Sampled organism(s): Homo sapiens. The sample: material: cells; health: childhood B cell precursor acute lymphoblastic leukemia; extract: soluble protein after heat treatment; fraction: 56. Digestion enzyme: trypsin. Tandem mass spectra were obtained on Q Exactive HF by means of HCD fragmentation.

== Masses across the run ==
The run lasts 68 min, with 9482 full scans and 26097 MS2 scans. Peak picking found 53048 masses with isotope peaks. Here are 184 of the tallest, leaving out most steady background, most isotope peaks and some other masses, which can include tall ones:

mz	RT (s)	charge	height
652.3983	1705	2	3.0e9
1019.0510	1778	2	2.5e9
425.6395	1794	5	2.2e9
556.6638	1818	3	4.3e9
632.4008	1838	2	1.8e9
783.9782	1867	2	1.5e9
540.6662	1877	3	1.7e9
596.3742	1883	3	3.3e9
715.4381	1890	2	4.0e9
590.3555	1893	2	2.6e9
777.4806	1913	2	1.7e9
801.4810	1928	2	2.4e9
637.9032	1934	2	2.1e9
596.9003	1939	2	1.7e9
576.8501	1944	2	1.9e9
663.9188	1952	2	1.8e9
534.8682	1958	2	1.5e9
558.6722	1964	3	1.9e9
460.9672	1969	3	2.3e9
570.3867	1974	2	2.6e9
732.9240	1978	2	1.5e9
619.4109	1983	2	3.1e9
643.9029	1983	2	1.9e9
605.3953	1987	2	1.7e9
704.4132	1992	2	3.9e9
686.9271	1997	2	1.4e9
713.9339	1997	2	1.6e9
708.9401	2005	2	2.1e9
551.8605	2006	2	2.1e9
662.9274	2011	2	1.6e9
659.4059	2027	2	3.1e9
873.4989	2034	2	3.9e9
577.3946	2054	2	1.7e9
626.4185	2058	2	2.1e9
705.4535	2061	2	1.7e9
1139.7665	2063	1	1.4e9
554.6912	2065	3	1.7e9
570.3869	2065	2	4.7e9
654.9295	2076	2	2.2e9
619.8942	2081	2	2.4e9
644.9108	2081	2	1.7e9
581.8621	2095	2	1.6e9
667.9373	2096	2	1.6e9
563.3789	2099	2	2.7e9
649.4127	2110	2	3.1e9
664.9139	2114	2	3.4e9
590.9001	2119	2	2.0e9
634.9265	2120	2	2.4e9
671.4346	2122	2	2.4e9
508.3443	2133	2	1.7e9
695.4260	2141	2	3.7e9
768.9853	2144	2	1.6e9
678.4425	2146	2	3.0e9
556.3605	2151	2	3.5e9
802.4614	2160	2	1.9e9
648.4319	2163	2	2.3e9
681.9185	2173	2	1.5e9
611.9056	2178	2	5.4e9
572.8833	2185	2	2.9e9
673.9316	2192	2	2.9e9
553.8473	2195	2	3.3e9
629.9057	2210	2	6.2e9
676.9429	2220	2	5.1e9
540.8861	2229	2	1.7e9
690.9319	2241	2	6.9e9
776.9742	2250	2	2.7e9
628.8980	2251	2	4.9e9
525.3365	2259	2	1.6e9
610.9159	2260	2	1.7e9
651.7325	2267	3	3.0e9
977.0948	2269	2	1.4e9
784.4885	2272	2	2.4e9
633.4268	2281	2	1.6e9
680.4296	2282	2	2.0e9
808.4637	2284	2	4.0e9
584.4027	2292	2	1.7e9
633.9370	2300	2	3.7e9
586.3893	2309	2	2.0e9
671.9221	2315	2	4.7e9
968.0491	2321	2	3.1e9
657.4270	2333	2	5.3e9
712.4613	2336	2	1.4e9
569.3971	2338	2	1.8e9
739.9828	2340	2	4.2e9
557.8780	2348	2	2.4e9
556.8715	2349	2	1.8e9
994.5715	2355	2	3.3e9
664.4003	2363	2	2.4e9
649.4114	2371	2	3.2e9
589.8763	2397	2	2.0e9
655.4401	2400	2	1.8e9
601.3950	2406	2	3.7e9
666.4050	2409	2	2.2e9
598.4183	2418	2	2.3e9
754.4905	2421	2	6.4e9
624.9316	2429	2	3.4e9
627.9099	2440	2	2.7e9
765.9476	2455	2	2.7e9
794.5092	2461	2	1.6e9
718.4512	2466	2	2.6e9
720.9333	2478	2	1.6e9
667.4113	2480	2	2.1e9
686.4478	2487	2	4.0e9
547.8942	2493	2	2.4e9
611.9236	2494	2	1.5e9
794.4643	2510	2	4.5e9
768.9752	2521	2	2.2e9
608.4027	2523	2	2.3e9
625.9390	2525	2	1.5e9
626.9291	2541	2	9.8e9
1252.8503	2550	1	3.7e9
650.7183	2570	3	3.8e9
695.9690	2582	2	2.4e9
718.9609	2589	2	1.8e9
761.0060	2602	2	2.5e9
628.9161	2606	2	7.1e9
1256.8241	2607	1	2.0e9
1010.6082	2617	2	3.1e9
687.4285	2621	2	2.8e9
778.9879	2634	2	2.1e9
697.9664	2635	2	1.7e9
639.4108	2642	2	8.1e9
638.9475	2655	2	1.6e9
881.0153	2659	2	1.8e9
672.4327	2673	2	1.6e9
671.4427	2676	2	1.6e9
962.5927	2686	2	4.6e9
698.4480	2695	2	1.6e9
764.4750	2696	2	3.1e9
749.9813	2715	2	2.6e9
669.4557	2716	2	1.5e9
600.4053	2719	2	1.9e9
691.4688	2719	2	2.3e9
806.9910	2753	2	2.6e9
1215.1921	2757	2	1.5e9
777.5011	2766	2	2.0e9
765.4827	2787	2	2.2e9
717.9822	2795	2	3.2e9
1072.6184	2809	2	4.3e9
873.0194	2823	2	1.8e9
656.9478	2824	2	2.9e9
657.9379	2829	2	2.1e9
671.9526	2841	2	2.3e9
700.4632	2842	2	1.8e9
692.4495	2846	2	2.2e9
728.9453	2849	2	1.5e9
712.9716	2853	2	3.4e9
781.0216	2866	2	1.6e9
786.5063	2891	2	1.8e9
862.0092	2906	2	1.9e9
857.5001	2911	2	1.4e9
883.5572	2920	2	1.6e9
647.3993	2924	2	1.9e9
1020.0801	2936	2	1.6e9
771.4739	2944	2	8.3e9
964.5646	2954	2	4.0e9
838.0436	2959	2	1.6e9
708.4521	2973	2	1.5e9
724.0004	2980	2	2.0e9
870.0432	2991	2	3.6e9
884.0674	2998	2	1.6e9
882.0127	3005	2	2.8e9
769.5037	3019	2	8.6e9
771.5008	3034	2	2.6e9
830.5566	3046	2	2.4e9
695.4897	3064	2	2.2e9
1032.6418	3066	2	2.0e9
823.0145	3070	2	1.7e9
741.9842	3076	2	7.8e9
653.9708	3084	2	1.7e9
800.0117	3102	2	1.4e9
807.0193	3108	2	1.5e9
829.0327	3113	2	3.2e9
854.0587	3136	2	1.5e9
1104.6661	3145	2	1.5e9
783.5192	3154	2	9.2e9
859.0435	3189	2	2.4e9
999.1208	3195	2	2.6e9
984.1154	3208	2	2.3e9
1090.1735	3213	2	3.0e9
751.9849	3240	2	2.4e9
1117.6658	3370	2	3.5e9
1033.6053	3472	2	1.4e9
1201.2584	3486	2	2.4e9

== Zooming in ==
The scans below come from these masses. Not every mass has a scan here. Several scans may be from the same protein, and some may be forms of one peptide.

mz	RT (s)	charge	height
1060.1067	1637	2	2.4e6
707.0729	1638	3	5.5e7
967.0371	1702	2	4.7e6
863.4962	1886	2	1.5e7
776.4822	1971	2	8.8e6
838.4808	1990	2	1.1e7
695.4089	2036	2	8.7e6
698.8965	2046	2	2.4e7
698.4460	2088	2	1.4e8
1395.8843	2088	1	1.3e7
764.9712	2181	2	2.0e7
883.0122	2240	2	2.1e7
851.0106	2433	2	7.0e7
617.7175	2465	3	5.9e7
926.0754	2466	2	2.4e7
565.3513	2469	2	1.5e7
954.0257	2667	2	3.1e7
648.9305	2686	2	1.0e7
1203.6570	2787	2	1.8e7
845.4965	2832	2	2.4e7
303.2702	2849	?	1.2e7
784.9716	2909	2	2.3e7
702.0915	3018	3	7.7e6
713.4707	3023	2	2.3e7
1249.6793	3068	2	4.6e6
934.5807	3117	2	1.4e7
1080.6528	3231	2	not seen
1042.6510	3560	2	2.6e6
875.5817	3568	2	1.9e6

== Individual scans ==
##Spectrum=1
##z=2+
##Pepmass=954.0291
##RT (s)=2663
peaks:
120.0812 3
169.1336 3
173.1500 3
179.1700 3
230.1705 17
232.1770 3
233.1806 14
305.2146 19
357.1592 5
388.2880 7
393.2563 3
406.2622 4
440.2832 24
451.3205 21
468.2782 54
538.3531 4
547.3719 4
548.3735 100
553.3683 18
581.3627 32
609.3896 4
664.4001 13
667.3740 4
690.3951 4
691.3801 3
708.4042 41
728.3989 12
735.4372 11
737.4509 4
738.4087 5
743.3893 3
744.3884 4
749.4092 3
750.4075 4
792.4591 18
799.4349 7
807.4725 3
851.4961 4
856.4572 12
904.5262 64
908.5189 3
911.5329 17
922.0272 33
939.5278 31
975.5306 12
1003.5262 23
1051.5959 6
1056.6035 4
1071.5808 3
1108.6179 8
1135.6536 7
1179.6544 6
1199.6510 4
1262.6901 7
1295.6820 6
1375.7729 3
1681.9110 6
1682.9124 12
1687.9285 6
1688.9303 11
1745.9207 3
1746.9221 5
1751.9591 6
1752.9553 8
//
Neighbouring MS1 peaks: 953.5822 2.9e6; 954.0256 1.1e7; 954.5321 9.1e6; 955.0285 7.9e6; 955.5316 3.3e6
Matches:
1) (+304.21)-YIM(+15.99)AGFPVC(+57.02)PK(+304.21) - 99%
Explained peaks: 548.37 (y(2)) | 904.53 (y(5)) | 468.28 (b(1)) | 708.40 (y(3)) | 922.03 (prec-64^2) | 581.36 (b(2)) | 939.53 (b(6)-64) | 440.28 (a(1)) | 1003.53 (b(6)) | 451.32 (y(1)) | 305.21 (cleaved tag) | 792.46 (b(5)-64) | 553.37 (a(2)) | 664.40 (b(3)-64) | 975.53 (a(6)) | 728.40 (b(3)) | 856.46 (b(5)) | 735.44 (b(4)-64) | 1108.62 (y(7)) | 1135.65 (b(8)-64) | 799.43 (b(4)) | 1262.69 (y(9)-64) | 1051.60 (y(6)) | 1179.65 (y(8)) | 1295.68 (b(9)-64) | 357.16 (internal-PVC(+57.02)) | 1199.65 (b(8)) | 690.40 (y(3)-18) | 691.38 (y(3)-17) | 1375.77 (y(10)-64) | 807.47 (y(4)) | 120.08 (imm F)

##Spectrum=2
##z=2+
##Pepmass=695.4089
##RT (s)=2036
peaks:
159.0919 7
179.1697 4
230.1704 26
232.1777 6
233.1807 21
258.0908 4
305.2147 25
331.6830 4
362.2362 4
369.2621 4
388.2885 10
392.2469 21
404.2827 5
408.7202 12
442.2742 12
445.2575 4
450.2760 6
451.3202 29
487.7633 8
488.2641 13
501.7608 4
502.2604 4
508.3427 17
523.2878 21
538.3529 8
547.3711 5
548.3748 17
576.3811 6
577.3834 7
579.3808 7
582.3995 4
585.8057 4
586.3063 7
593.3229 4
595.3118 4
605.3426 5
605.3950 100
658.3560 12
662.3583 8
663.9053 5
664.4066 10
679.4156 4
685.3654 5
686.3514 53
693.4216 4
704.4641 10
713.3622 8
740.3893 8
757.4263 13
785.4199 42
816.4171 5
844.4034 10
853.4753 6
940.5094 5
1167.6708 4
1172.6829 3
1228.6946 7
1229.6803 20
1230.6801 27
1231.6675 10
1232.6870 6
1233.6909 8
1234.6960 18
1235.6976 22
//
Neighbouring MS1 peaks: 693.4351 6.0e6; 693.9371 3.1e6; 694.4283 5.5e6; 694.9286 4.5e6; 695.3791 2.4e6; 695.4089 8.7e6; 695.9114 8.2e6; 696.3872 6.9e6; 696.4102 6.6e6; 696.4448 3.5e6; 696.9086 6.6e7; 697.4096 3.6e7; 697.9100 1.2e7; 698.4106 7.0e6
Matches: no reliable match

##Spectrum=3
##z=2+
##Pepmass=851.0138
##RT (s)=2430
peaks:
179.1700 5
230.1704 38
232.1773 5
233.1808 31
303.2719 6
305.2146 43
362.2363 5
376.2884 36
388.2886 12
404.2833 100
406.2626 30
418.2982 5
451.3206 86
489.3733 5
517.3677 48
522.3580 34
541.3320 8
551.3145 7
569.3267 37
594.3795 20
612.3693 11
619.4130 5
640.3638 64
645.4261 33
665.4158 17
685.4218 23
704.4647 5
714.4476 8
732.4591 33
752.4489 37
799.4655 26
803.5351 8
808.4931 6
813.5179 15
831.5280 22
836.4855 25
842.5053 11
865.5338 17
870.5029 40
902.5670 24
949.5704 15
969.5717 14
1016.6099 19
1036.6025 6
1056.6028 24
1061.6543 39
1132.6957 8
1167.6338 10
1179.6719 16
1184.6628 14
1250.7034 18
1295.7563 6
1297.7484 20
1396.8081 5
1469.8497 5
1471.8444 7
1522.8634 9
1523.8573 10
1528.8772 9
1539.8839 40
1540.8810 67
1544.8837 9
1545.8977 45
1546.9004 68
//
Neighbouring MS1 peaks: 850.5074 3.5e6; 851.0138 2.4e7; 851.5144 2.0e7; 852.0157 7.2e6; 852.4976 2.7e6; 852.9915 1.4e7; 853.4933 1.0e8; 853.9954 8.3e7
Matches:
1) (+304.21)-VIQSVANYAK(+304.21) - 99%
Explained peaks: 404.28 (b(1)) | 451.32 (y(1)) | 517.37 (b(2)) | 305.21 (cleaved tag) | 870.50 (y(5)) | 376.29 (a(1)) | 522.36 (y(2)) | 732.46 (b(4)) | 645.43 (b(3)) | 799.47 (y(4)) | 1056.60 (y(7)) | 902.57 (b(6)) | 685.42 (y(3)) | 831.53 (b(5)) | 1297.75 (y(9)) | 1016.61 (b(7)) | 1250.70 (b(9)) | 1179.67 (b(8)) | 813.52 (b(5)-18) | 1184.66 (y(8)) | 969.57 (y(6)) | 842.51 (prec-17^2) | 1167.63 (y(8)-17) | 803.54 (a(5)) | 714.45 (b(4)-18) | 704.46 (a(4)) | 489.37 (a(2))

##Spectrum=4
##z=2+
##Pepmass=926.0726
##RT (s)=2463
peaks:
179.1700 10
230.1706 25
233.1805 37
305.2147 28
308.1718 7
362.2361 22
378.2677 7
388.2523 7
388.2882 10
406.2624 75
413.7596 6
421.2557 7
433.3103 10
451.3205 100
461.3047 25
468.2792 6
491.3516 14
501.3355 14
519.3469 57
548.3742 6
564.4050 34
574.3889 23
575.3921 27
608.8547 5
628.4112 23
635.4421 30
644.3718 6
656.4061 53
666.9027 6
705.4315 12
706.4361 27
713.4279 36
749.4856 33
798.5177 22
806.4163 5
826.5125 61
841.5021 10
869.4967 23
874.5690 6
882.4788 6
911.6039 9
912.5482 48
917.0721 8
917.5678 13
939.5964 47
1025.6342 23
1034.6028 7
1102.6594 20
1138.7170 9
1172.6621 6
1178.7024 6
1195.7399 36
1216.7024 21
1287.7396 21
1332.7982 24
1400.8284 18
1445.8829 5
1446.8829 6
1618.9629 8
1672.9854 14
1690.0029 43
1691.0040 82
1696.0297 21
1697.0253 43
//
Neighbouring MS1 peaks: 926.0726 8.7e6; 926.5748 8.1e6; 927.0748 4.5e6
Matches:
1) (+304.21)-TIHGLIYNALK(+304.21) - 99%
Explained peaks: 451.32 (y(1)) | 406.26 (b(1)) | 826.51 (b(5)) | 519.35 (b(2)) | 656.41 (b(3)) | 912.55 (y(5)) | 939.60 (b(6)) | 1195.74 (y(8)) | 713.43 (b(4)) | 564.41 (y(2)) | 749.49 (y(4)) | 635.44 (y(3)) | 305.21 (cleaved tag) | 1332.80 (y(9)) | 628.41 (a(3)) | 1025.63 (y(6)) | 798.52 (a(5)) | 1216.70 (b(8)) | 1287.74 (b(9)) | 1102.66 (b(7)) | 1400.83 (b(10)) | 491.35 (a(2)) | 501.34 (b(2)-18) | 917.57 (prec-17^2) | 433.31 (y(1)-18) | 1138.72 (y(7)) | 911.60 (a(6)) | 917.07 (prec-18^2) | 421.26 (internal-IHGL) | 378.27 (a(1)) | 308.17 (internal-IHG) | 413.76 (b(5)^2) | 1178.70 (y(8)-17) | 666.90 (y(9)^2) | 644.37 (b(9)^2) | 1446.88 (y(10) iso1) | 608.85 (b(8)^2) | 1445.88 (y(10))

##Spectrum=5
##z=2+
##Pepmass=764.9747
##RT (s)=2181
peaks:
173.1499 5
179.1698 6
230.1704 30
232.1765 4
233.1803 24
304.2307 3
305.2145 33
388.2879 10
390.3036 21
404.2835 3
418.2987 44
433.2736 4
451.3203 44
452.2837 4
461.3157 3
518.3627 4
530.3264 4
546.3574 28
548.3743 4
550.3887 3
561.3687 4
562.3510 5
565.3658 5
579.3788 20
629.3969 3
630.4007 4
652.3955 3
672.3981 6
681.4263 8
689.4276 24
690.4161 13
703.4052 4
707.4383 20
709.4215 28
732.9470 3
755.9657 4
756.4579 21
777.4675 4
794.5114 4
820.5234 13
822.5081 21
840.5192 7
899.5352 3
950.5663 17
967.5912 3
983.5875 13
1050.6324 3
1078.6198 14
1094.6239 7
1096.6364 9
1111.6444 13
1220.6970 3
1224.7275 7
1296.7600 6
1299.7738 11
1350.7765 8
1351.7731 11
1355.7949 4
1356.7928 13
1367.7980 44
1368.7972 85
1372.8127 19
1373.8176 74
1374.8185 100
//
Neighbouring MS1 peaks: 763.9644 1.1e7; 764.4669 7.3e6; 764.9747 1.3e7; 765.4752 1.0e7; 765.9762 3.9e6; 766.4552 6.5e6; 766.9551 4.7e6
Matches:
1) (+304.21)-IQYLQQK(+304.21) - 99%
Explained peaks: 418.30 (b(1)) | 451.32 (y(1)) | 305.21 (cleaved tag) | 546.36 (b(2)) | 709.42 (b(3)) | 689.43 (y(3)-18) | 756.46 (prec-17^2) | 822.51 (b(4)) | 390.30 (a(1)) | 707.44 (y(3)) | 579.38 (y(2)) | 950.57 (b(5)) | 1078.62 (b(6)) | 820.52 (y(4)) | 1111.64 (y(6)) | 983.59 (y(5)) | 690.42 (y(3)-17) | 681.43 (a(3)) | 1094.62 (y(6)-17) | 562.35 (y(2)-17) | 561.37 (y(2)-18) | 518.36 (a(2)) | 794.51 (a(4)) | 755.97 (prec-18^2) | 1050.63 (a(6))

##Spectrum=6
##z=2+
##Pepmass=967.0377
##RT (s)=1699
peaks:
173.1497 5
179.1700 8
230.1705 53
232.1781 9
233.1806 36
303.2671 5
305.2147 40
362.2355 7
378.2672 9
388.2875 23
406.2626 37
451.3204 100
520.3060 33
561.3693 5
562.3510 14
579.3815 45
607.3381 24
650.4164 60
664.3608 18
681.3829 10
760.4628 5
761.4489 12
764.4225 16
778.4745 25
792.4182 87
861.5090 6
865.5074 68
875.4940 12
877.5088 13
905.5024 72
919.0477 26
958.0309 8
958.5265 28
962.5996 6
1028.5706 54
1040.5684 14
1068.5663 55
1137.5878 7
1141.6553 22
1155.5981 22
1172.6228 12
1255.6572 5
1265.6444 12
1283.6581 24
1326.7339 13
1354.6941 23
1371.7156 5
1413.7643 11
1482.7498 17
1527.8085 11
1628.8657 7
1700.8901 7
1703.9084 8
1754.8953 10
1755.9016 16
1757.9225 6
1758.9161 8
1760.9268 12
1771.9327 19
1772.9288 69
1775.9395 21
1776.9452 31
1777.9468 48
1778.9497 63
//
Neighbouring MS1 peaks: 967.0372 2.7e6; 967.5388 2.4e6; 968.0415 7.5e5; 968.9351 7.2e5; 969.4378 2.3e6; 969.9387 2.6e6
Matches:
1) (+304.21)-TNSGQLYSQAQK(+304.21) - 99%
Explained peaks: 451.32 (y(1)) | 792.42 (b(5)) | 905.50 (b(6)) | 865.51 (y(5)) | 650.42 (y(3)) | 1068.57 (b(7)) | 1028.57 (y(6)) | 579.38 (y(2)) | 305.21 (cleaved tag) | 406.26 (b(1)) | 520.31 (b(2)) | 958.53 (prec-17^2) | 778.47 (y(4)) | 1283.66 (b(9)) | 607.34 (b(3)) | 1354.69 (b(10)) | 1141.66 (y(7)) | 1155.60 (b(8)) | 664.36 (b(4)) | 1482.75 (b(11)) | 764.42 (a(5)) | 1040.57 (a(7)) | 562.35 (y(2)-17) | 877.51 (a(6)) | 1326.73 (y(9)) | 761.45 (y(4)-17) | 1265.64 (b(9)-18) | 1527.81 (y(11)) | 1413.76 (y(10)) | 378.27 (a(1)) | 958.03 (prec-18^2) | 1137.59 (b(8)-18) | 760.46 (y(4)-18) | 561.37 (y(2)-18) | 1255.66 (a(9))

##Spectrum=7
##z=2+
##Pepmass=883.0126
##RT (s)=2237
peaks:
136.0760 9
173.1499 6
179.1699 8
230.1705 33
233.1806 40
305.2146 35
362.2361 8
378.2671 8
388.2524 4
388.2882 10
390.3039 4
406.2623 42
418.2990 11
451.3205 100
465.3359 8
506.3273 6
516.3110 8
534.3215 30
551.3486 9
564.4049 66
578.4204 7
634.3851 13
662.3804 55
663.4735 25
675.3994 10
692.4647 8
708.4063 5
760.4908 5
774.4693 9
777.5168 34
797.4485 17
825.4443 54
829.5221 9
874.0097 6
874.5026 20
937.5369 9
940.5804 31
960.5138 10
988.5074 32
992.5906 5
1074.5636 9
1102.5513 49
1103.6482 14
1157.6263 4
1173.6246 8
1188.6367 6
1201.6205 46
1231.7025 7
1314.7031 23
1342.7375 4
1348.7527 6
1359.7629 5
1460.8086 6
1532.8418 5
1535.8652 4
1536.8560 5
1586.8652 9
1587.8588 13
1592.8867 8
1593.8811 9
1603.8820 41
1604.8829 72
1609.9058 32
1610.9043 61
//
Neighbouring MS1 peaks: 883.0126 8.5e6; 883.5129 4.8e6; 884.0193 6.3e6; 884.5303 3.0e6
Matches:
1) (+304.21)-TQQYYNVLK(+304.21) - 99%
Explained peaks: 451.32 (y(1)) | 564.40 (y(2)) | 662.38 (b(3)) | 825.44 (b(4)) | 1102.55 (b(6)) | 1201.62 (b(7)) | 406.26 (b(1)) | 305.21 (cleaved tag) | 777.52 (y(4)) | 988.51 (b(5)) | 940.58 (y(5)) | 534.32 (b(2)) | 663.47 (y(3)) | 1314.70 (b(8)) | 874.50 (prec-17^2) | 797.45 (a(4)) | 1103.65 (y(6)) | 634.39 (a(3)) | 960.51 (a(5)) | 136.08 (imm Y) | 1173.62 (a(7)) | 378.27 (a(1)) | 516.31 (b(2)-18) | 1231.70 (y(7)) | 506.33 (a(2)) | 874.01 (prec-18^2) | 760.49 (y(4)-17) | 1359.76 (y(8)) | 1342.74 (y(8)-17)

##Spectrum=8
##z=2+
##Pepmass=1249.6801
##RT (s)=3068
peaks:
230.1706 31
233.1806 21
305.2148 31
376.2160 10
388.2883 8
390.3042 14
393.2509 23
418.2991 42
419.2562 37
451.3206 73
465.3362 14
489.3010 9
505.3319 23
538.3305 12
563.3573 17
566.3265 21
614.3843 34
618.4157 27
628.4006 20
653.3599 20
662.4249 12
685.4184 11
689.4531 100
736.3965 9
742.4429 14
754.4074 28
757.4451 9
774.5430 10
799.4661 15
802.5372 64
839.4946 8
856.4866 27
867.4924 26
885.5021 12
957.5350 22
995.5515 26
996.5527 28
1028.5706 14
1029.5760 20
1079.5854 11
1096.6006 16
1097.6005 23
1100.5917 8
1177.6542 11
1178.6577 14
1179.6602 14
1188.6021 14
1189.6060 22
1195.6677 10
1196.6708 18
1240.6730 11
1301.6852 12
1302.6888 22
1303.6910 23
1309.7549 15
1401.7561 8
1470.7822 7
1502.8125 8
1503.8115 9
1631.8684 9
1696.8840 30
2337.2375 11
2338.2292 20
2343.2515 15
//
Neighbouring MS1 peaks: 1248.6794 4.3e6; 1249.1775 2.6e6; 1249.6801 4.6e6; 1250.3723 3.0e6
Matches:
1) (+304.21)-NFSTLQTVLC(+57.02)ATGGGAYK(+304.21) selected as M+2 - 99%
Explained peaks: 451.32 (y(1)) | 419.26 (b(1)) | 614.38 (y(2)) | 305.21 (cleaved tag) | 754.41 (b(4)) | 996.55 (b(6) iso1) | 856.49 (y(6)) | 995.55 (b(6)) | 867.49 (b(5)) | 1097.60 (b(7) iso1) | 1303.69 (y(10) iso2) | 957.54 (y(7)) | 1189.61 (y(9) iso1) | 1302.69 (y(10) iso1) | 566.33 (b(2)) | 653.36 (b(3)) | 1029.58 (y(8) iso1) | 1196.67 (b(8) iso1) | 1096.60 (b(7)) | 799.47 (y(5)) | 1028.57 (y(8)) | 742.44 (y(4)) | 1188.60 (y(9)) | 1179.66 (b(8)-18 iso2) | 1178.66 (b(8)-18 iso1) | 1301.69 (y(10)) | 538.33 (a(2)) | 1177.65 (b(8)-18) | 685.42 (y(3)) | 1195.67 (b(8)) | 736.40 (b(4)-18) | 839.49 (a(5))

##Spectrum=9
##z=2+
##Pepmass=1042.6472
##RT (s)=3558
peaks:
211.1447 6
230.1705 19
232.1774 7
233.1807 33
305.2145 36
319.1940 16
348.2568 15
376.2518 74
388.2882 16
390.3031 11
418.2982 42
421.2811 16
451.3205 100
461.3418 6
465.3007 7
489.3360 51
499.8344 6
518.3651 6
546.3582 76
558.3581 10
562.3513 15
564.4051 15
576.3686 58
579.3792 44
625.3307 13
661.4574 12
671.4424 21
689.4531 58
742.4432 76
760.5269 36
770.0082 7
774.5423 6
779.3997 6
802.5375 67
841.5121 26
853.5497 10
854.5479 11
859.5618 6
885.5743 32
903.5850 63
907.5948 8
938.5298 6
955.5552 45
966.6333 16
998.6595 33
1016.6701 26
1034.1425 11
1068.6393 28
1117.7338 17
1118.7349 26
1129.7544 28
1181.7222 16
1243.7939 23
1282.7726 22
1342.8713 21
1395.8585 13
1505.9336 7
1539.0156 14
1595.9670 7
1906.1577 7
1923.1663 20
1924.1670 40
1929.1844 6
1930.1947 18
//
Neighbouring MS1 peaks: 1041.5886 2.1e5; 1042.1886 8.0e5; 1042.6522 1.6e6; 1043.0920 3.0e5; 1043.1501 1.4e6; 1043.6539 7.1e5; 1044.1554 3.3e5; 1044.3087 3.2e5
Matches:
1) (+304.21)-ALSLLTLLNVYQK(+304.21) - 90%
Explained peaks: 451.32 (y(1)) | 742.44 (y(3)) | 376.25 (b(1)) | 802.54 (b(5)) | 903.59 (b(6)) | 689.45 (b(4)) | 576.37 (b(3)) | 489.34 (b(2)) | 955.56 (y(5)) | 579.38 (y(2)) | 305.21 (cleaved tag) | 998.66 (b(7)-18) | 885.57 (b(6)-18) | 1068.64 (y(6)) | 1129.75 (b(8)) | 1016.67 (b(7)) | 841.51 (y(4)) | 1243.79 (b(9)) | 1282.77 (y(8)) | 671.44 (b(4)-18) | 1342.87 (b(10)) | 1181.72 (y(7)) | 562.35 (y(2)-17) | 348.26 (a(1)) | 1395.86 (y(9)) | 661.46 (a(4)) | 1034.14 (prec-17^2) | 558.36 (b(3)-18) | 1505.93 (b(11)) | 1595.97 (y(11)) | 461.34 (a(2)) | 938.53 (y(5)-17) | 774.54 (a(5))

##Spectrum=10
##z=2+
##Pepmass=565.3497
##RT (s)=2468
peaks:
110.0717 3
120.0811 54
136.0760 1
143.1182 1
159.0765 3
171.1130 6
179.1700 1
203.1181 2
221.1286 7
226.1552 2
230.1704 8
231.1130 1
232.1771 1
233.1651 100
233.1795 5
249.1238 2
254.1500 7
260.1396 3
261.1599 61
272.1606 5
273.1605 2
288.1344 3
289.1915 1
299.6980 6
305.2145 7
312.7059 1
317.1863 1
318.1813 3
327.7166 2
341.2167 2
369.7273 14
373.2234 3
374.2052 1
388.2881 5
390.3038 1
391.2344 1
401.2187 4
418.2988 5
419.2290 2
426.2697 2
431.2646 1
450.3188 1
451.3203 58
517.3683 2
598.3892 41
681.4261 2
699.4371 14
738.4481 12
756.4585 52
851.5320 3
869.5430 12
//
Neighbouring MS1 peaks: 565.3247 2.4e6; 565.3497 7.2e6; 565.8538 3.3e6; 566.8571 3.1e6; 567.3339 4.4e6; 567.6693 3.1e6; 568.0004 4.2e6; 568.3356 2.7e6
Matches:
1) IFIGTFK(+304.21) - 99%
Explained peaks: 233.17 (a(2)) | 261.16 (b(2)) | 451.32 (y(1)) | 120.08 (imm F) | 756.46 (y(4)) | 598.39 (y(2)) | 369.73 (y(4)-18^2) | 699.44 (y(3)) | 869.54 (y(5)) | 738.45 (y(4)-18) | 305.21 (cleaved tag) | 221.13 (internal-TF-28) | 254.15 (internal-IGT-18) | 171.11 (internal-IG) | 272.16 (internal-IGT) | 851.53 (y(5)-18) | 318.18 (internal-FIG) | 159.08 (internal-GT) | 426.27 (y(5)-18^2) | 249.12 (internal-TF) | 419.23 (internal-FIGT) | 681.43 (y(3)-18) | 431.26 (b(4)) | 143.12 (internal-IG-28) | 231.11 (internal-TF-18)

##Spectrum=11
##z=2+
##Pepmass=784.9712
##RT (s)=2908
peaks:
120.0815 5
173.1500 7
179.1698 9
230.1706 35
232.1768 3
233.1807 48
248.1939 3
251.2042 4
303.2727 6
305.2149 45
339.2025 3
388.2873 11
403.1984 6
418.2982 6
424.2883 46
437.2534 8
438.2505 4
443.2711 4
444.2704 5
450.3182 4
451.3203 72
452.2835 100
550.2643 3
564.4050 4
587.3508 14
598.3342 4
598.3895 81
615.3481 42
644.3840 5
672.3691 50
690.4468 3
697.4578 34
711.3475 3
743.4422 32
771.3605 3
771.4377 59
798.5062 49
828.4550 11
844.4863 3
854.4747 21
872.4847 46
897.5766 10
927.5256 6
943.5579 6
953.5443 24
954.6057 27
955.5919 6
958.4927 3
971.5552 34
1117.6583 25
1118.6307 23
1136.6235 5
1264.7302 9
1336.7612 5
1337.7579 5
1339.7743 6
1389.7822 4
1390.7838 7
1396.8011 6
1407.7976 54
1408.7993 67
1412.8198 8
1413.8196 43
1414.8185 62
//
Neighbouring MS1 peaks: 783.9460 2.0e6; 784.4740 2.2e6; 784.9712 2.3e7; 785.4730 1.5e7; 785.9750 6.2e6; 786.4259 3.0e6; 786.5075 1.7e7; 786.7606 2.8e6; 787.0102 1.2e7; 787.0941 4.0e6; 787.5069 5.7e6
Matches:
1) (+304.21)-FYGVTVFK(+304.21) - 99%
Explained peaks: 452.28 (b(1)) | 598.39 (y(2)) | 451.32 (y(1)) | 771.44 (b(4)) | 672.37 (b(3)) | 798.51 (y(4)) | 424.29 (a(1)) | 872.48 (b(5)) | 305.21 (cleaved tag) | 615.35 (b(2)) | 697.46 (y(3)) | 971.56 (b(6)) | 743.44 (a(4)) | 1117.66 (y(7)) | 953.54 (b(6)-18) | 1118.63 (b(7)) | 854.47 (b(5)-18) | 587.35 (a(2)) | 897.58 (y(5)) | 943.56 (a(6)) | 120.08 (imm F) | 844.49 (a(5))

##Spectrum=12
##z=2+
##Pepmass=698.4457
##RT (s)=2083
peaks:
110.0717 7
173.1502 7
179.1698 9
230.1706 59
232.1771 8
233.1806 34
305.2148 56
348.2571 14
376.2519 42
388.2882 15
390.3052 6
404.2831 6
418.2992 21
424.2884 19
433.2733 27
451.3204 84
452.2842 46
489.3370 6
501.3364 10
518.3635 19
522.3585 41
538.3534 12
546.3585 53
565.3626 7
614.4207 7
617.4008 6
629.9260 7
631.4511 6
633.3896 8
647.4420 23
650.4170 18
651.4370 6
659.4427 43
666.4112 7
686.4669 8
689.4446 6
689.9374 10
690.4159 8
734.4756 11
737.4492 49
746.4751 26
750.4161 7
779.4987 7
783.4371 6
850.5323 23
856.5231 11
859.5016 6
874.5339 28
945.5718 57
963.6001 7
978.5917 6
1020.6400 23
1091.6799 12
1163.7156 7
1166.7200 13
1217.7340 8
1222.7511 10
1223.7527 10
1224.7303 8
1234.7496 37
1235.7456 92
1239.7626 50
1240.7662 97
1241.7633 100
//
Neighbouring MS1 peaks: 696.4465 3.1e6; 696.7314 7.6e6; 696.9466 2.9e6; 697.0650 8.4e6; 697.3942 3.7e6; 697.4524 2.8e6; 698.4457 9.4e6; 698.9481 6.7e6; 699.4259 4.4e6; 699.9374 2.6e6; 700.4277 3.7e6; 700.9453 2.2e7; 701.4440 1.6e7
Matches:
1) (+304.21)-AGLLSQAK(+304.21) - 99%
Explained peaks: 451.32 (y(1)) | 945.57 (b(7)) | 305.21 (cleaved tag) | 546.36 (b(3)) | 737.45 (y(4)) | 659.44 (b(4)) | 376.25 (b(1)) | 522.36 (y(2)) | 874.53 (b(6)) | 433.27 (b(2)) | 746.48 (b(5)) | 850.53 (y(5)) | 1020.64 (y(7)) | 518.36 (a(3)) | 650.42 (y(3)) | 348.26 (a(1)) | 856.52 (b(6)-18) | 689.94 (prec-17^2) | 633.39 (y(3)-17) | 631.45 (a(4)) | 689.44 (prec-18^2)

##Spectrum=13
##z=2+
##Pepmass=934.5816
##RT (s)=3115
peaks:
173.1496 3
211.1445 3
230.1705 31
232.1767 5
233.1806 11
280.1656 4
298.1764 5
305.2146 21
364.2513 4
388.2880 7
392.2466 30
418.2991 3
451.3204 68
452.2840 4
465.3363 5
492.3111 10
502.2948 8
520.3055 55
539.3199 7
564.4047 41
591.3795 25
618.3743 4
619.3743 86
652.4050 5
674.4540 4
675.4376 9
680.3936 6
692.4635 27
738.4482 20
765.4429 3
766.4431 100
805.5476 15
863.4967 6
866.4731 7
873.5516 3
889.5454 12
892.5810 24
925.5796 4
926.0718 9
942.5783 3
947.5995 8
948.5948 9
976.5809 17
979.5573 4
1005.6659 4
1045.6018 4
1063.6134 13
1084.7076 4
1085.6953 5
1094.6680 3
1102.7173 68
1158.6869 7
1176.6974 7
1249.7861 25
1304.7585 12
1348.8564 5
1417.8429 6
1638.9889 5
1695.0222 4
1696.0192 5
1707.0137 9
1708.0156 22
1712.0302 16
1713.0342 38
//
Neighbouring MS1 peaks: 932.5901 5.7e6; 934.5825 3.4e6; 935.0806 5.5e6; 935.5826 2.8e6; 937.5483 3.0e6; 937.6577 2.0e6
Matches:
1) (+304.21)-SQVFPLSLQLK(+304.21) - 99%
Explained peaks: 766.44 (b(4)) | 619.37 (b(3)) | 1102.72 (y(7)) | 451.32 (y(1)) | 520.31 (b(2)) | 564.40 (y(2)) | 392.25 (b(1)) | 692.46 (y(3)) | 1249.79 (y(8)) | 591.38 (a(3)) | 892.58 (y(5)) | 305.21 (cleaved tag) | 738.45 (a(4)) | 976.58 (b(6)) | 805.55 (y(4)) | 1063.61 (b(7)) | 1304.76 (b(9)) | 492.31 (a(2)) | 926.07 (prec-17^2) | 675.44 (y(3)-17) | 502.29 (b(2)-18) | 1158.69 (b(8)-18) | 1176.70 (b(8)) | 539.32 (internal-PLSLQ) | 1417.84 (b(10)) | 863.50 (b(5)) | 1348.86 (y(9)) | 652.41 (internal-PLSLQL) | 298.18 (internal-PLS) | 1085.70 (y(7)-17) | 1005.67 (y(6)) | 925.58 (prec-18^2) | 364.25 (a(1)) | 1045.60 (b(7)-18) | 674.45 (y(3)-18) | 1084.71 (y(7)-18) | 280.17 (internal-PLS-18) | 211.14 (internal-PL)

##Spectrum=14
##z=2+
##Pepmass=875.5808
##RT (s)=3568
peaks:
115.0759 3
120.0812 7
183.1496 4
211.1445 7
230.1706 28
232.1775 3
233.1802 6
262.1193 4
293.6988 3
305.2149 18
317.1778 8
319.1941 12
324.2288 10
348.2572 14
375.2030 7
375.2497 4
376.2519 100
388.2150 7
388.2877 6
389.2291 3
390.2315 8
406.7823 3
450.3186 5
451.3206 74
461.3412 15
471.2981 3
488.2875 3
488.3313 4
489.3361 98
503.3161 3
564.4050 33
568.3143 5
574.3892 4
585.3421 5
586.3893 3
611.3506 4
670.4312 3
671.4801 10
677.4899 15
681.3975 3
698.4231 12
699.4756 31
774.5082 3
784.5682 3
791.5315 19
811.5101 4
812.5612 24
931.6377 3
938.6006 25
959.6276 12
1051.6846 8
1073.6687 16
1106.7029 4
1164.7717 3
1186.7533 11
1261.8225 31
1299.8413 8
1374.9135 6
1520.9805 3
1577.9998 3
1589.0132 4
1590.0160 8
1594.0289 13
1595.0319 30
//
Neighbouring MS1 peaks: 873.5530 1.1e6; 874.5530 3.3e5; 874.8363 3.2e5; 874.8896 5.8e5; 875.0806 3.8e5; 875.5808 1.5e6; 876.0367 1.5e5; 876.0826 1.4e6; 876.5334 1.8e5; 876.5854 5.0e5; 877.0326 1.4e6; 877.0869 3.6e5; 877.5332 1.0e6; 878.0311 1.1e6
Matches:
1) (+304.21)-ALPLLFNLIK(+304.21) - 99%
Explained peaks: 376.25 (b(1)) | 489.34 (b(2)) | 451.32 (y(1)) | 564.41 (y(2)) | 699.48 (b(4)) | 1261.82 (y(8)) | 938.60 (y(5)) | 812.56 (b(5)) | 791.53 (y(4)) | 305.21 (cleaved tag) | 1073.67 (b(7)) | 677.49 (y(3)) | 461.34 (a(2)) | 348.26 (a(1)) | 698.42 (internal-PLLFNL) | 959.63 (b(6)) | 1186.75 (b(8)) | 324.23 (internal-LPL) | 671.48 (a(4)) | 1299.84 (b(9)) | 1051.68 (y(6)) | 211.14 (internal-LP) | 375.20 (internal-LFN) | 120.08 (imm F) | 1374.91 (y(9)) | 585.34 (internal-PLLFN) | 183.15 (internal-LP-28) | 262.12 (internal-FN) | 586.39 (b(3)) | 784.57 (a(5)) | 1164.77 (y(7)) | 774.51 (y(4)-17) | 931.64 (a(6)) | 471.30 (internal-PLLF) | 488.29 (internal-LLFN)

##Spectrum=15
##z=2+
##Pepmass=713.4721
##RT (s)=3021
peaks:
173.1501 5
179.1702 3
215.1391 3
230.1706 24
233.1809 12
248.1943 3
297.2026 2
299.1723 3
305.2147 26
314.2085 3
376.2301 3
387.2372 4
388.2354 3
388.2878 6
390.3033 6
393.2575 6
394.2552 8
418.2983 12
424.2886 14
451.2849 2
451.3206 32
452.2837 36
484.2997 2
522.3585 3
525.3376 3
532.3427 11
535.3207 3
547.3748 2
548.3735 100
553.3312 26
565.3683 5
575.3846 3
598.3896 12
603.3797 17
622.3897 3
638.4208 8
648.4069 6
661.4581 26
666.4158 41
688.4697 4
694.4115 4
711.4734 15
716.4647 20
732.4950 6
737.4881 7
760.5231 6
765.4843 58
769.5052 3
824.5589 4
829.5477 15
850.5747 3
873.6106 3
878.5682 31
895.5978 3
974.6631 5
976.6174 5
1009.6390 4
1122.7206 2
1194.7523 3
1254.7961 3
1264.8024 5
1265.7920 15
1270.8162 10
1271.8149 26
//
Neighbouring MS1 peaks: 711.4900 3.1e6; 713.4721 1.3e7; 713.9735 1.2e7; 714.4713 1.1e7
Matches:
1) (+304.21)-FTLVLPK(+304.21) - 99%
Explained peaks: 548.37 (y(2)) | 765.48 (b(4)) | 666.42 (b(3)) | 452.28 (b(1)) | 451.32 (y(1)) | 878.57 (b(5)) | 661.46 (y(3)) | 305.21 (cleaved tag) | 553.33 (b(2)) | 424.29 (a(1)) | 638.42 (a(3)) | 737.49 (a(4)) | 648.41 (b(3)-18) | 760.52 (y(4)) | 974.66 (y(6)) | 314.21 (internal-TLV) | 535.32 (b(2)-18) | 850.57 (a(5)) | 525.34 (a(2)) | 215.14 (internal-TL) | 873.61 (y(5))

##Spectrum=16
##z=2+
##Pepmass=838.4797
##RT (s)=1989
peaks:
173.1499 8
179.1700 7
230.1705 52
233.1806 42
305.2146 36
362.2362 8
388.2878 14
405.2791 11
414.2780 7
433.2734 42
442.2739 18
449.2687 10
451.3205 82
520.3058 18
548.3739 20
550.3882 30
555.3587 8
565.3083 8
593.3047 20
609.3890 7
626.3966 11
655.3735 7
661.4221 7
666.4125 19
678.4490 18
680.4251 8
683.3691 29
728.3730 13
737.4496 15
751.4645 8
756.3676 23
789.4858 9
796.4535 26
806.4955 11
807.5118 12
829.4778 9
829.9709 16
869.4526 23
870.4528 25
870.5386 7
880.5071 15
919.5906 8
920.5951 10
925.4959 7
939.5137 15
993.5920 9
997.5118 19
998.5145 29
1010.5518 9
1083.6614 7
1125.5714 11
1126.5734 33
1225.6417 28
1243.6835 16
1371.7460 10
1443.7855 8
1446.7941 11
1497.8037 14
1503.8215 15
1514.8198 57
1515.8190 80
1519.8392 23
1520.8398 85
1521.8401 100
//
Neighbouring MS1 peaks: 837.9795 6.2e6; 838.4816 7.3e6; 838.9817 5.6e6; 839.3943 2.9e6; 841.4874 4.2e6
Matches:
1) (+304.21)-GSAYLE(+14.02)AGGTK(+304.21) - 90%
Explained peaks: 451.32 (y(1)) | 305.21 (cleaved tag) | 683.37 (b(4)) | 1225.64 (b(10)) | 796.45 (b(5)) | 666.41 (y(4)) | 520.31 (b(3)) | 829.97 (prec-17^2) | 939.51 (b(6)) | 880.51 (y(6)) | 737.45 (y(5)) | 449.27 (b(2)) | 829.48 (prec-18^2) | 993.59 (y(7)) | 1010.55 (b(7)) | 362.24 (b(1)) | 609.39 (y(3)) | 655.37 (a(4))

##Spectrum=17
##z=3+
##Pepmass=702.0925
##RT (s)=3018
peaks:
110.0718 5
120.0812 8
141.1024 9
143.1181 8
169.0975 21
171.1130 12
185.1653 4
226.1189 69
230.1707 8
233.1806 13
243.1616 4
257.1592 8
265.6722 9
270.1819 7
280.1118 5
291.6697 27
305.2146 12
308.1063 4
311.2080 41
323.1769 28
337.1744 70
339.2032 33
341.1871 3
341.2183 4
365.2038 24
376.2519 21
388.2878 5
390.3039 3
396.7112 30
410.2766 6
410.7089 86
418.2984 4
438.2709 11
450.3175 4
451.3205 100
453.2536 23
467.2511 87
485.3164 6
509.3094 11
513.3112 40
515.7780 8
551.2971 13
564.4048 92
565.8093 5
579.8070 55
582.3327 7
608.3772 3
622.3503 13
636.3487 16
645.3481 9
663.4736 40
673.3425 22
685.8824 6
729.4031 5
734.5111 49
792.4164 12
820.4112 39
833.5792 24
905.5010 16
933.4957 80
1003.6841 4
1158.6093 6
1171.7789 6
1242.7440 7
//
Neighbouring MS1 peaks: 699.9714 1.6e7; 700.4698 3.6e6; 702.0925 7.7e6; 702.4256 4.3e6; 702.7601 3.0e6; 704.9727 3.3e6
Matches:
1) (+304.21)-AHC(+57.02)FLPAGIVAVLK(+304.21) - 99%
Explained peaks: 451.32 (y(1)) | 564.40 (y(2)) | 467.25 (b(5)^2) | 410.71 (b(4)^2) | 933.50 (b(5)) | 337.17 (b(3)^2) | 226.12 (internal-PAG) | 579.81 (b(8)^2) | 734.51 (y(4)) | 513.31 (b(2)) | 663.47 (y(3)) | 820.41 (b(4)) | 339.20 (internal-LPAG) | 833.58 (y(5)) | 673.34 (b(3)) | 169.10 (internal-PA) | 376.25 (b(1)) | 905.50 (a(5)) | 636.35 (b(9)^2) | 551.30 (b(7)^2) | 792.42 (a(4)) | 171.11 (internal-GI) | 305.21 (cleaved tag) | 438.27 (internal-PAGIV) | 509.31 (internal-PAGIVA) | 141.10 (internal-PA-28) | 645.35 (a(3)) | 143.12 (internal-GI-28) | 257.16 (b(2)^2) | 120.08 (imm F) | 515.78 (b(6)^2) | 270.18 (internal-GIV) | 485.32 (a(2)) | 1171.78 (y(9)) | 685.88 (b(10)^2) | 1158.61 (b(8)) | 280.11 (internal-C(+57.02)F-28) | 110.07 (imm H) | 1003.68 (y(7)) | 341.22 (internal-AGIV) | 308.11 (internal-C(+57.02)F)

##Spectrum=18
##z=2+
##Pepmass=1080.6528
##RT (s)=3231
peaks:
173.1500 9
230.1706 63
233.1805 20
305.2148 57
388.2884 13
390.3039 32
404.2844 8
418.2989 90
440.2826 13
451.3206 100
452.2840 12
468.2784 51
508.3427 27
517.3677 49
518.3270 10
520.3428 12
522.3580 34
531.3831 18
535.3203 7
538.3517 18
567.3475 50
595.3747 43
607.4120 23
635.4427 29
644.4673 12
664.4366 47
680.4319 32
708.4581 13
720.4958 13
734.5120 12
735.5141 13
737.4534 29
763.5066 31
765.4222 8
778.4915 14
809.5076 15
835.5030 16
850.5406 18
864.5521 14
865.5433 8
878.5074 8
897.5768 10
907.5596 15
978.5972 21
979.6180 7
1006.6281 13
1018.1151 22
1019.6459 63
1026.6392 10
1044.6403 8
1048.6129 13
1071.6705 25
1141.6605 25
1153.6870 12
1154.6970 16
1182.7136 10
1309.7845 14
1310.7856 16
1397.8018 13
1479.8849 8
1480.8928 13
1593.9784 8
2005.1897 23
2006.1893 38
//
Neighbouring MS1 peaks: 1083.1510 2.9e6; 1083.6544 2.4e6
Matches:
1) (+304.21)-IVFVTNYPLTISGK(+304.21) - 99%
Explained peaks: 451.32 (y(1)) | 418.30 (b(1)) | 1019.65 (y(7)) | 305.21 (cleaved tag) | 517.37 (b(2)) | 664.44 (b(3)) | 595.37 (y(3)) | 390.30 (a(1)) | 763.51 (b(4)) | 508.34 (y(2)) | 1141.66 (b(7)) | 978.60 (b(6)) | 809.51 (y(5)) | 864.55 (b(5)) | 708.46 (y(4)) | 735.51 (a(4)) | 1397.80 (y(10)) | 1182.71 (y(8))

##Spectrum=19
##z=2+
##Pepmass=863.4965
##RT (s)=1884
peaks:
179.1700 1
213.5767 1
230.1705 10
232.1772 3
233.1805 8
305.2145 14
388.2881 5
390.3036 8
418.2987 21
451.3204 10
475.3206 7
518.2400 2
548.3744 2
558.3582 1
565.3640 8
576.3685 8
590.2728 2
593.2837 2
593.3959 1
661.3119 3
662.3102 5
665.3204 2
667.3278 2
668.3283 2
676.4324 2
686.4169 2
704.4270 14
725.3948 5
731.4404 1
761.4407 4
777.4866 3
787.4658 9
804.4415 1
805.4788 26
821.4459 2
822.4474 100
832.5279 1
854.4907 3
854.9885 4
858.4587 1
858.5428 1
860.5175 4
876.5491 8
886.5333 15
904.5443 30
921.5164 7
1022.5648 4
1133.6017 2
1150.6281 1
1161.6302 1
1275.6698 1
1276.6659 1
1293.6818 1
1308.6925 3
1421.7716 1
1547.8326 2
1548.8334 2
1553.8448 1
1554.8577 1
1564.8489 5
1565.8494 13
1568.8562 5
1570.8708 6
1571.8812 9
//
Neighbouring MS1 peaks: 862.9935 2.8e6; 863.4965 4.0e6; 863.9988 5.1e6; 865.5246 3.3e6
Matches:
1) (+304.21)-LGTQTVPC(+57.02)NK(+304.21) - 99%
Explained peaks: 822.45 (y(4)) | 904.54 (b(6)) | 805.48 (b(5)) | 418.30 (b(1)) | 886.53 (b(6)-18) | 305.21 (cleaved tag) | 704.43 (b(4)) | 451.32 (y(1)) | 787.47 (b(5)-18) | 876.55 (a(6)) | 390.30 (a(1)) | 565.36 (y(2)) | 576.37 (b(3)) | 921.52 (y(5)) | 475.32 (b(2)) | 725.39 (y(3)) | 854.99 (prec-17^2) | 1022.56 (y(6)) | 1308.69 (y(9)) | 854.49 (prec-18^2) | 676.43 (a(4)) | 548.37 (a(3)) | 686.42 (b(4)-18) | 1133.60 (y(7)-17) | 804.44 (y(4)-18) | 1161.63 (b(8)) | 1276.67 (b(9) iso1) | 558.36 (b(3)-18) | 1150.63 (y(7)) | 1275.67 (b(9))

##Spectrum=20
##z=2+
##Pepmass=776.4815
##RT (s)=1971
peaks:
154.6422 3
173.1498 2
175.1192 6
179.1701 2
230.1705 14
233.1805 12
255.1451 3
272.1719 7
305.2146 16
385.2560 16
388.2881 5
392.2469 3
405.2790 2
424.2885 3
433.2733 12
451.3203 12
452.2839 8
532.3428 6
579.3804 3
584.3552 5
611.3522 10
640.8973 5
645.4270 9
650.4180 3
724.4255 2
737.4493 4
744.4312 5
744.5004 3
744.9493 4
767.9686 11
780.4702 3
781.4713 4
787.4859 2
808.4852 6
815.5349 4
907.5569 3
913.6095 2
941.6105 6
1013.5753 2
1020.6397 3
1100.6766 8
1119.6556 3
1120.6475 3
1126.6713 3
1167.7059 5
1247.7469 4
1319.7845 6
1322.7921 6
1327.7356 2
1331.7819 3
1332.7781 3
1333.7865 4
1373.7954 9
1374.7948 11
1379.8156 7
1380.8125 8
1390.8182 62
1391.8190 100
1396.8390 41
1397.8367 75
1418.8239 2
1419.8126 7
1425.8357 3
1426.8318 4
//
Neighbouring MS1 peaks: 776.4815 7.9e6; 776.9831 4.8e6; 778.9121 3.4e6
Matches:
1) (+304.21)-FGK(+304.21)PELPR - 95%
Explained peaks: 385.26 (y(3)) | 305.21 (cleaved tag) | 767.97 (prec-17^2) | 611.35 (y(5)) | 452.28 (b(1)) | 1100.68 (y(7)) | 272.17 (y(2)) | 941.61 (b(3)) | 175.12 (y(1)) | 1167.71 (b(5)) | 584.36 (b(5)^2) | 640.90 (b(6)^2) | 424.29 (a(1)) | 255.15 (y(2)-17) | 913.61 (a(3))

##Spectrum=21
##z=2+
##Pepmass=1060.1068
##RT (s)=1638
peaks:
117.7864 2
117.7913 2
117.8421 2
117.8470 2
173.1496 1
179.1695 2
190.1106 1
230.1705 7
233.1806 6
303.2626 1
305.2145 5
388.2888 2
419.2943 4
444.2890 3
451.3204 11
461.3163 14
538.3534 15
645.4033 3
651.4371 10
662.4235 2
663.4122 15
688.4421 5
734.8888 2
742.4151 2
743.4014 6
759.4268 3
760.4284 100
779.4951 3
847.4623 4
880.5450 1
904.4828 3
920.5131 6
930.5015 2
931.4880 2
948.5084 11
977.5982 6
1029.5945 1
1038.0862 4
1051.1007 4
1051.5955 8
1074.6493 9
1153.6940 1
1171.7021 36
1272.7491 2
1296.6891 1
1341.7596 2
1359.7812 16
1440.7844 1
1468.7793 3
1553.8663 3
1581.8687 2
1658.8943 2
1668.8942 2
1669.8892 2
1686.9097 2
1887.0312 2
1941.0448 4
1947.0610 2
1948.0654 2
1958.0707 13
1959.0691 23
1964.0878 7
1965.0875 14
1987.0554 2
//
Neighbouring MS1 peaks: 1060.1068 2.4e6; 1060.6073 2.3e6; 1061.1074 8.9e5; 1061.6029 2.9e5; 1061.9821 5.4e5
Matches:
1) (+304.21)-RPSN(+0.98)STPPPTQLSK(+304.21) - 99%
Explained peaks: 760.43 (b(4)) | 1171.70 (y(8)) | 1359.78 (y(10)) | 538.35 (y(2)) | 461.32 (b(1)) | 948.51 (b(6)) | 451.32 (y(1)) | 651.44 (y(3)) | 1074.65 (y(7)) | 1051.60 (prec-17^2) | 920.51 (a(6)) | 743.40 (b(4)-17) | 977.60 (y(6)) | 305.21 (cleaved tag) | 847.46 (b(5)) | 1051.10 (prec-18^2) | 645.40 (b(3)) | 1468.78 (b(11)) | 779.50 (y(4)) | 1553.87 (a(12)) | 1272.75 (y(9)) | 1669.89 (b(13) iso1) | 1658.89 (y(13)) | 931.49 (b(6)-17) | 742.42 (b(4)-18) | 734.89 (b(11)^2) | 1341.76 (y(10)-18) | 1581.87 (b(12)) | 930.50 (b(6)-18) | 1668.89 (b(13)) | 880.55 (y(5)) | 1153.69 (y(8)-18) | 1440.78 (a(11))

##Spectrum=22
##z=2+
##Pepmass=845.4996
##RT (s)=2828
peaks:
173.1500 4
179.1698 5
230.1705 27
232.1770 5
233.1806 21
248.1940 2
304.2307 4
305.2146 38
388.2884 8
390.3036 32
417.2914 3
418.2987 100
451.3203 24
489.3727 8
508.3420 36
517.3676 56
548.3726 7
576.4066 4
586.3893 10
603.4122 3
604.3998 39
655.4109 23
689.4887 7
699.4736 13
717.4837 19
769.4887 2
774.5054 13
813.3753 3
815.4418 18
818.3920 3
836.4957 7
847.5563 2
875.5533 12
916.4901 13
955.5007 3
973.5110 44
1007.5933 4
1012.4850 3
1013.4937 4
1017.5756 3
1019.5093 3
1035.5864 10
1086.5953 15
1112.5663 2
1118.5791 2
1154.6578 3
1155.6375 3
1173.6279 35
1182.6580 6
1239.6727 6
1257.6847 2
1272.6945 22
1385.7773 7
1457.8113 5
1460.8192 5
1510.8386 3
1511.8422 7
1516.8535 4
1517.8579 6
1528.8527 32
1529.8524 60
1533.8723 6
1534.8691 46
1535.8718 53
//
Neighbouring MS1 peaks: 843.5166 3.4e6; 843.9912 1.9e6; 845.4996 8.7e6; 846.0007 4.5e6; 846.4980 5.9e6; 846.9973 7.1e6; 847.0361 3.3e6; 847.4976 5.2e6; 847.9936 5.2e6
Matches:
1) (+304.21)-LVSLGTC(+57.02)FGK(+304.21) - 99%
Explained peaks: 418.30 (b(1)) | 517.37 (b(2)) | 973.51 (y(6)) | 604.40 (b(3)) | 305.21 (cleaved tag) | 508.34 (y(2)) | 1173.63 (y(8)) | 390.30 (a(1)) | 451.32 (y(1)) | 655.41 (y(3)) | 1272.69 (y(9)) | 717.48 (b(4)) | 815.44 (y(4)) | 1086.60 (y(7)) | 774.51 (b(5)) | 916.49 (y(5)) | 699.47 (b(4)-18) | 875.55 (b(6)) | 1035.59 (b(7)) | 586.39 (b(3)-18) | 489.37 (a(2)) | 689.49 (a(4)) | 836.50 (prec-18^2) | 1239.67 (b(9)) | 1182.66 (b(8)) | 1007.59 (a(7)) | 576.41 (a(3)) | 955.50 (y(6)-18) | 1154.66 (a(8)) | 1017.58 (b(7)-18) | 847.56 (a(6))

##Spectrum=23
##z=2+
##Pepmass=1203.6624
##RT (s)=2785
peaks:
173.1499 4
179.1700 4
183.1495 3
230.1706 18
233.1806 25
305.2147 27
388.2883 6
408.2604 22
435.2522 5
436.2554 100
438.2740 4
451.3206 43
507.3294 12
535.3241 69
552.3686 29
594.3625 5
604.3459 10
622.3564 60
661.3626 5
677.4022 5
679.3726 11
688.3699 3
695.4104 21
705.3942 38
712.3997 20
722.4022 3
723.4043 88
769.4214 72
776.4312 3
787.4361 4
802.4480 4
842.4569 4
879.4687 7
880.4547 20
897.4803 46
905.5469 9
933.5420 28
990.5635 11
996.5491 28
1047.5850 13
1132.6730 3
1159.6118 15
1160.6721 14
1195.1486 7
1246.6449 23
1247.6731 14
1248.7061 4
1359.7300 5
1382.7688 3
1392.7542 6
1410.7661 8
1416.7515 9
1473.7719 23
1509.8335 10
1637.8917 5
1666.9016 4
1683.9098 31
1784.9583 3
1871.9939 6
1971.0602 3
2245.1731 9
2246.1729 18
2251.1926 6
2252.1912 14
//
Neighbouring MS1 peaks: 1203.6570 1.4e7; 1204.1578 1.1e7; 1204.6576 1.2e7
Matches:
1) (+304.21)-MVSTPIGGLSYVQGC(+57.02)TK(+304.21) - 99%
Explained peaks: 436.26 (b(1)) | 723.40 (b(4)) | 769.42 (y(4)) | 535.32 (b(2)) | 622.36 (b(3)) | 897.48 (y(5)) | 451.32 (y(1)) | 705.39 (b(4)-18) | 1683.91 (y(13)) | 552.37 (y(2)) | 996.55 (y(6)) | 933.54 (b(6)) | 305.21 (cleaved tag) | 1246.64 (y(8)) | 1473.77 (y(11)) | 408.26 (a(1)) | 695.41 (a(4)) | 712.40 (y(3)) | 880.45 (y(5)-17) | 1159.61 (y(7)) | 1160.67 (b(9)) | 1047.59 (b(8)) | 507.33 (a(2)) | 990.56 (b(7)) | 604.35 (b(3)-18) | 1509.83 (b(12)) | 905.55 (a(6)) | 1416.75 (y(10)) | 1410.77 (b(11)) | 879.47 (y(5)-18) | 1195.15 (prec-17^2) | 1871.99 (y(15)) | 1392.75 (b(11)-18) | 1359.73 (y(9)) | 1637.89 (b(13)) | 594.36 (a(3)) | 802.45 (b(5)-18) | 438.27 (internal-PIGGL) | 842.46 (y(13)^2) | 1132.67 (a(9)) | 1971.06 (y(16)) | 1784.96 (y(14)) | 1382.77 (a(11))

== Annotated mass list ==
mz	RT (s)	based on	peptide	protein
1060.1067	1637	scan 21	(+304.21)-RPSN(+0.98)STPPPTQLSK(+304.21)	PPP2R5D
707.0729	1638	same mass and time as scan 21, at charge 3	(+304.21)-RPSN(+0.98)STPPPTQLSK(+304.21)	PPP2R5D
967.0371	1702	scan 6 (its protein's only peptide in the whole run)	(+304.21)-TNSGQLYSQAQK(+304.21)	BABAM2 (rests on one peptide)
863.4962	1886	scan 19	(+304.21)-LGTQTVPC(+57.02)NK(+304.21)	CD38
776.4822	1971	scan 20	(+304.21)-FGK(+304.21)PELPR	GAK
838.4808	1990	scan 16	(+304.21)-GSAYLE(+14.02)AGGTK(+304.21)	EXOSC6
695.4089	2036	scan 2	unknown	-
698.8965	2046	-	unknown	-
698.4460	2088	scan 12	(+304.21)-AGLLSQAK(+304.21)	EXOSC6
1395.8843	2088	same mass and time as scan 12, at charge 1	(+304.21)-AGLLSQAK(+304.21)	EXOSC6
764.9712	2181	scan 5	(+304.21)-IQYLQQK(+304.21)	TRMT13
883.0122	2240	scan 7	(+304.21)-TQQYYNVLK(+304.21)	ACSF2
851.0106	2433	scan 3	(+304.21)-VIQSVANYAK(+304.21)	GAK
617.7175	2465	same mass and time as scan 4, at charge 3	(+304.21)-TIHGLIYNALK(+304.21)	PPP2R5D (or a close relative)
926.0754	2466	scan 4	(+304.21)-TIHGLIYNALK(+304.21)	PPP2R5D (or a close relative)
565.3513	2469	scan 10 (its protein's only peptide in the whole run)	IFIGTFK(+304.21)	SNRPB (or a close relative) (rests on one peptide)
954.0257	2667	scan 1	(+304.21)-YIM(+15.99)AGFPVC(+57.02)PK(+304.21)	PDE12
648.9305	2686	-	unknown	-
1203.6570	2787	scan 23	(+304.21)-MVSTPIGGLSYVQGC(+57.02)TK(+304.21)	ACSF2
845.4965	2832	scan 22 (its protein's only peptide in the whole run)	(+304.21)-LVSLGTC(+57.02)FGK(+304.21)	NIP7 (rests on one peptide)
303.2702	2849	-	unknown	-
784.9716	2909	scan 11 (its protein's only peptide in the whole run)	(+304.21)-FYGVTVFK(+304.21)	P3H1 (rests on one peptide)
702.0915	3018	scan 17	(+304.21)-AHC(+57.02)FLPAGIVAVLK(+304.21)	ECD
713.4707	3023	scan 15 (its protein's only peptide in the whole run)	(+304.21)-FTLVLPK(+304.21)	STAP1 (rests on one peptide)
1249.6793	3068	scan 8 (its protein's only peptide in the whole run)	(+304.21)-NFSTLQTVLC(+57.02)ATGGGAYK(+304.21) selected as M+2	PANK3 (rests on one peptide)
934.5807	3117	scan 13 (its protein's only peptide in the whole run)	(+304.21)-SQVFPLSLQLK(+304.21)	PLXND1 (rests on one peptide)
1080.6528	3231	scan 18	(+304.21)-IVFVTNYPLTISGK(+304.21)	ACSF2
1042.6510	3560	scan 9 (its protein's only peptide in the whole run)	(+304.21)-ALSLLTLLNVYQK(+304.21)	TASOR (rests on one peptide)
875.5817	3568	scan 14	(+304.21)-ALPLLFNLIK(+304.21)	NLRX1

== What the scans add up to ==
- Scans 3 and 20: 2 peptides of Cyclin-G-associated kinase (GAK, O14976). These scans cover residues 396-405 and 749-756 of its 1311 residues.
- Scans 4 and 21: 2 peptides of Serine/threonine-protein phosphatase 2A 56 kDa regulatory subunit delta isoform (PPP2R5D, Q14738). These scans cover residues 58-71 and 461-471 of its 602 residues. 1 of the peptides could also come from a close relative.
- Scans 7, 18 and 23: 3 peptides of Medium-chain acyl-CoA ligase ACSF2, mitochondrial (ACSF2, Q96CM8). These scans cover residues 50-66, 183-191 and 586-599 of its 615 residues.
- Scans 12 and 16: 2 peptides of Exosome complex component MTR3 (EXOSC6, Q5RKV6). These scans cover residues 43-61 of its 272 residues.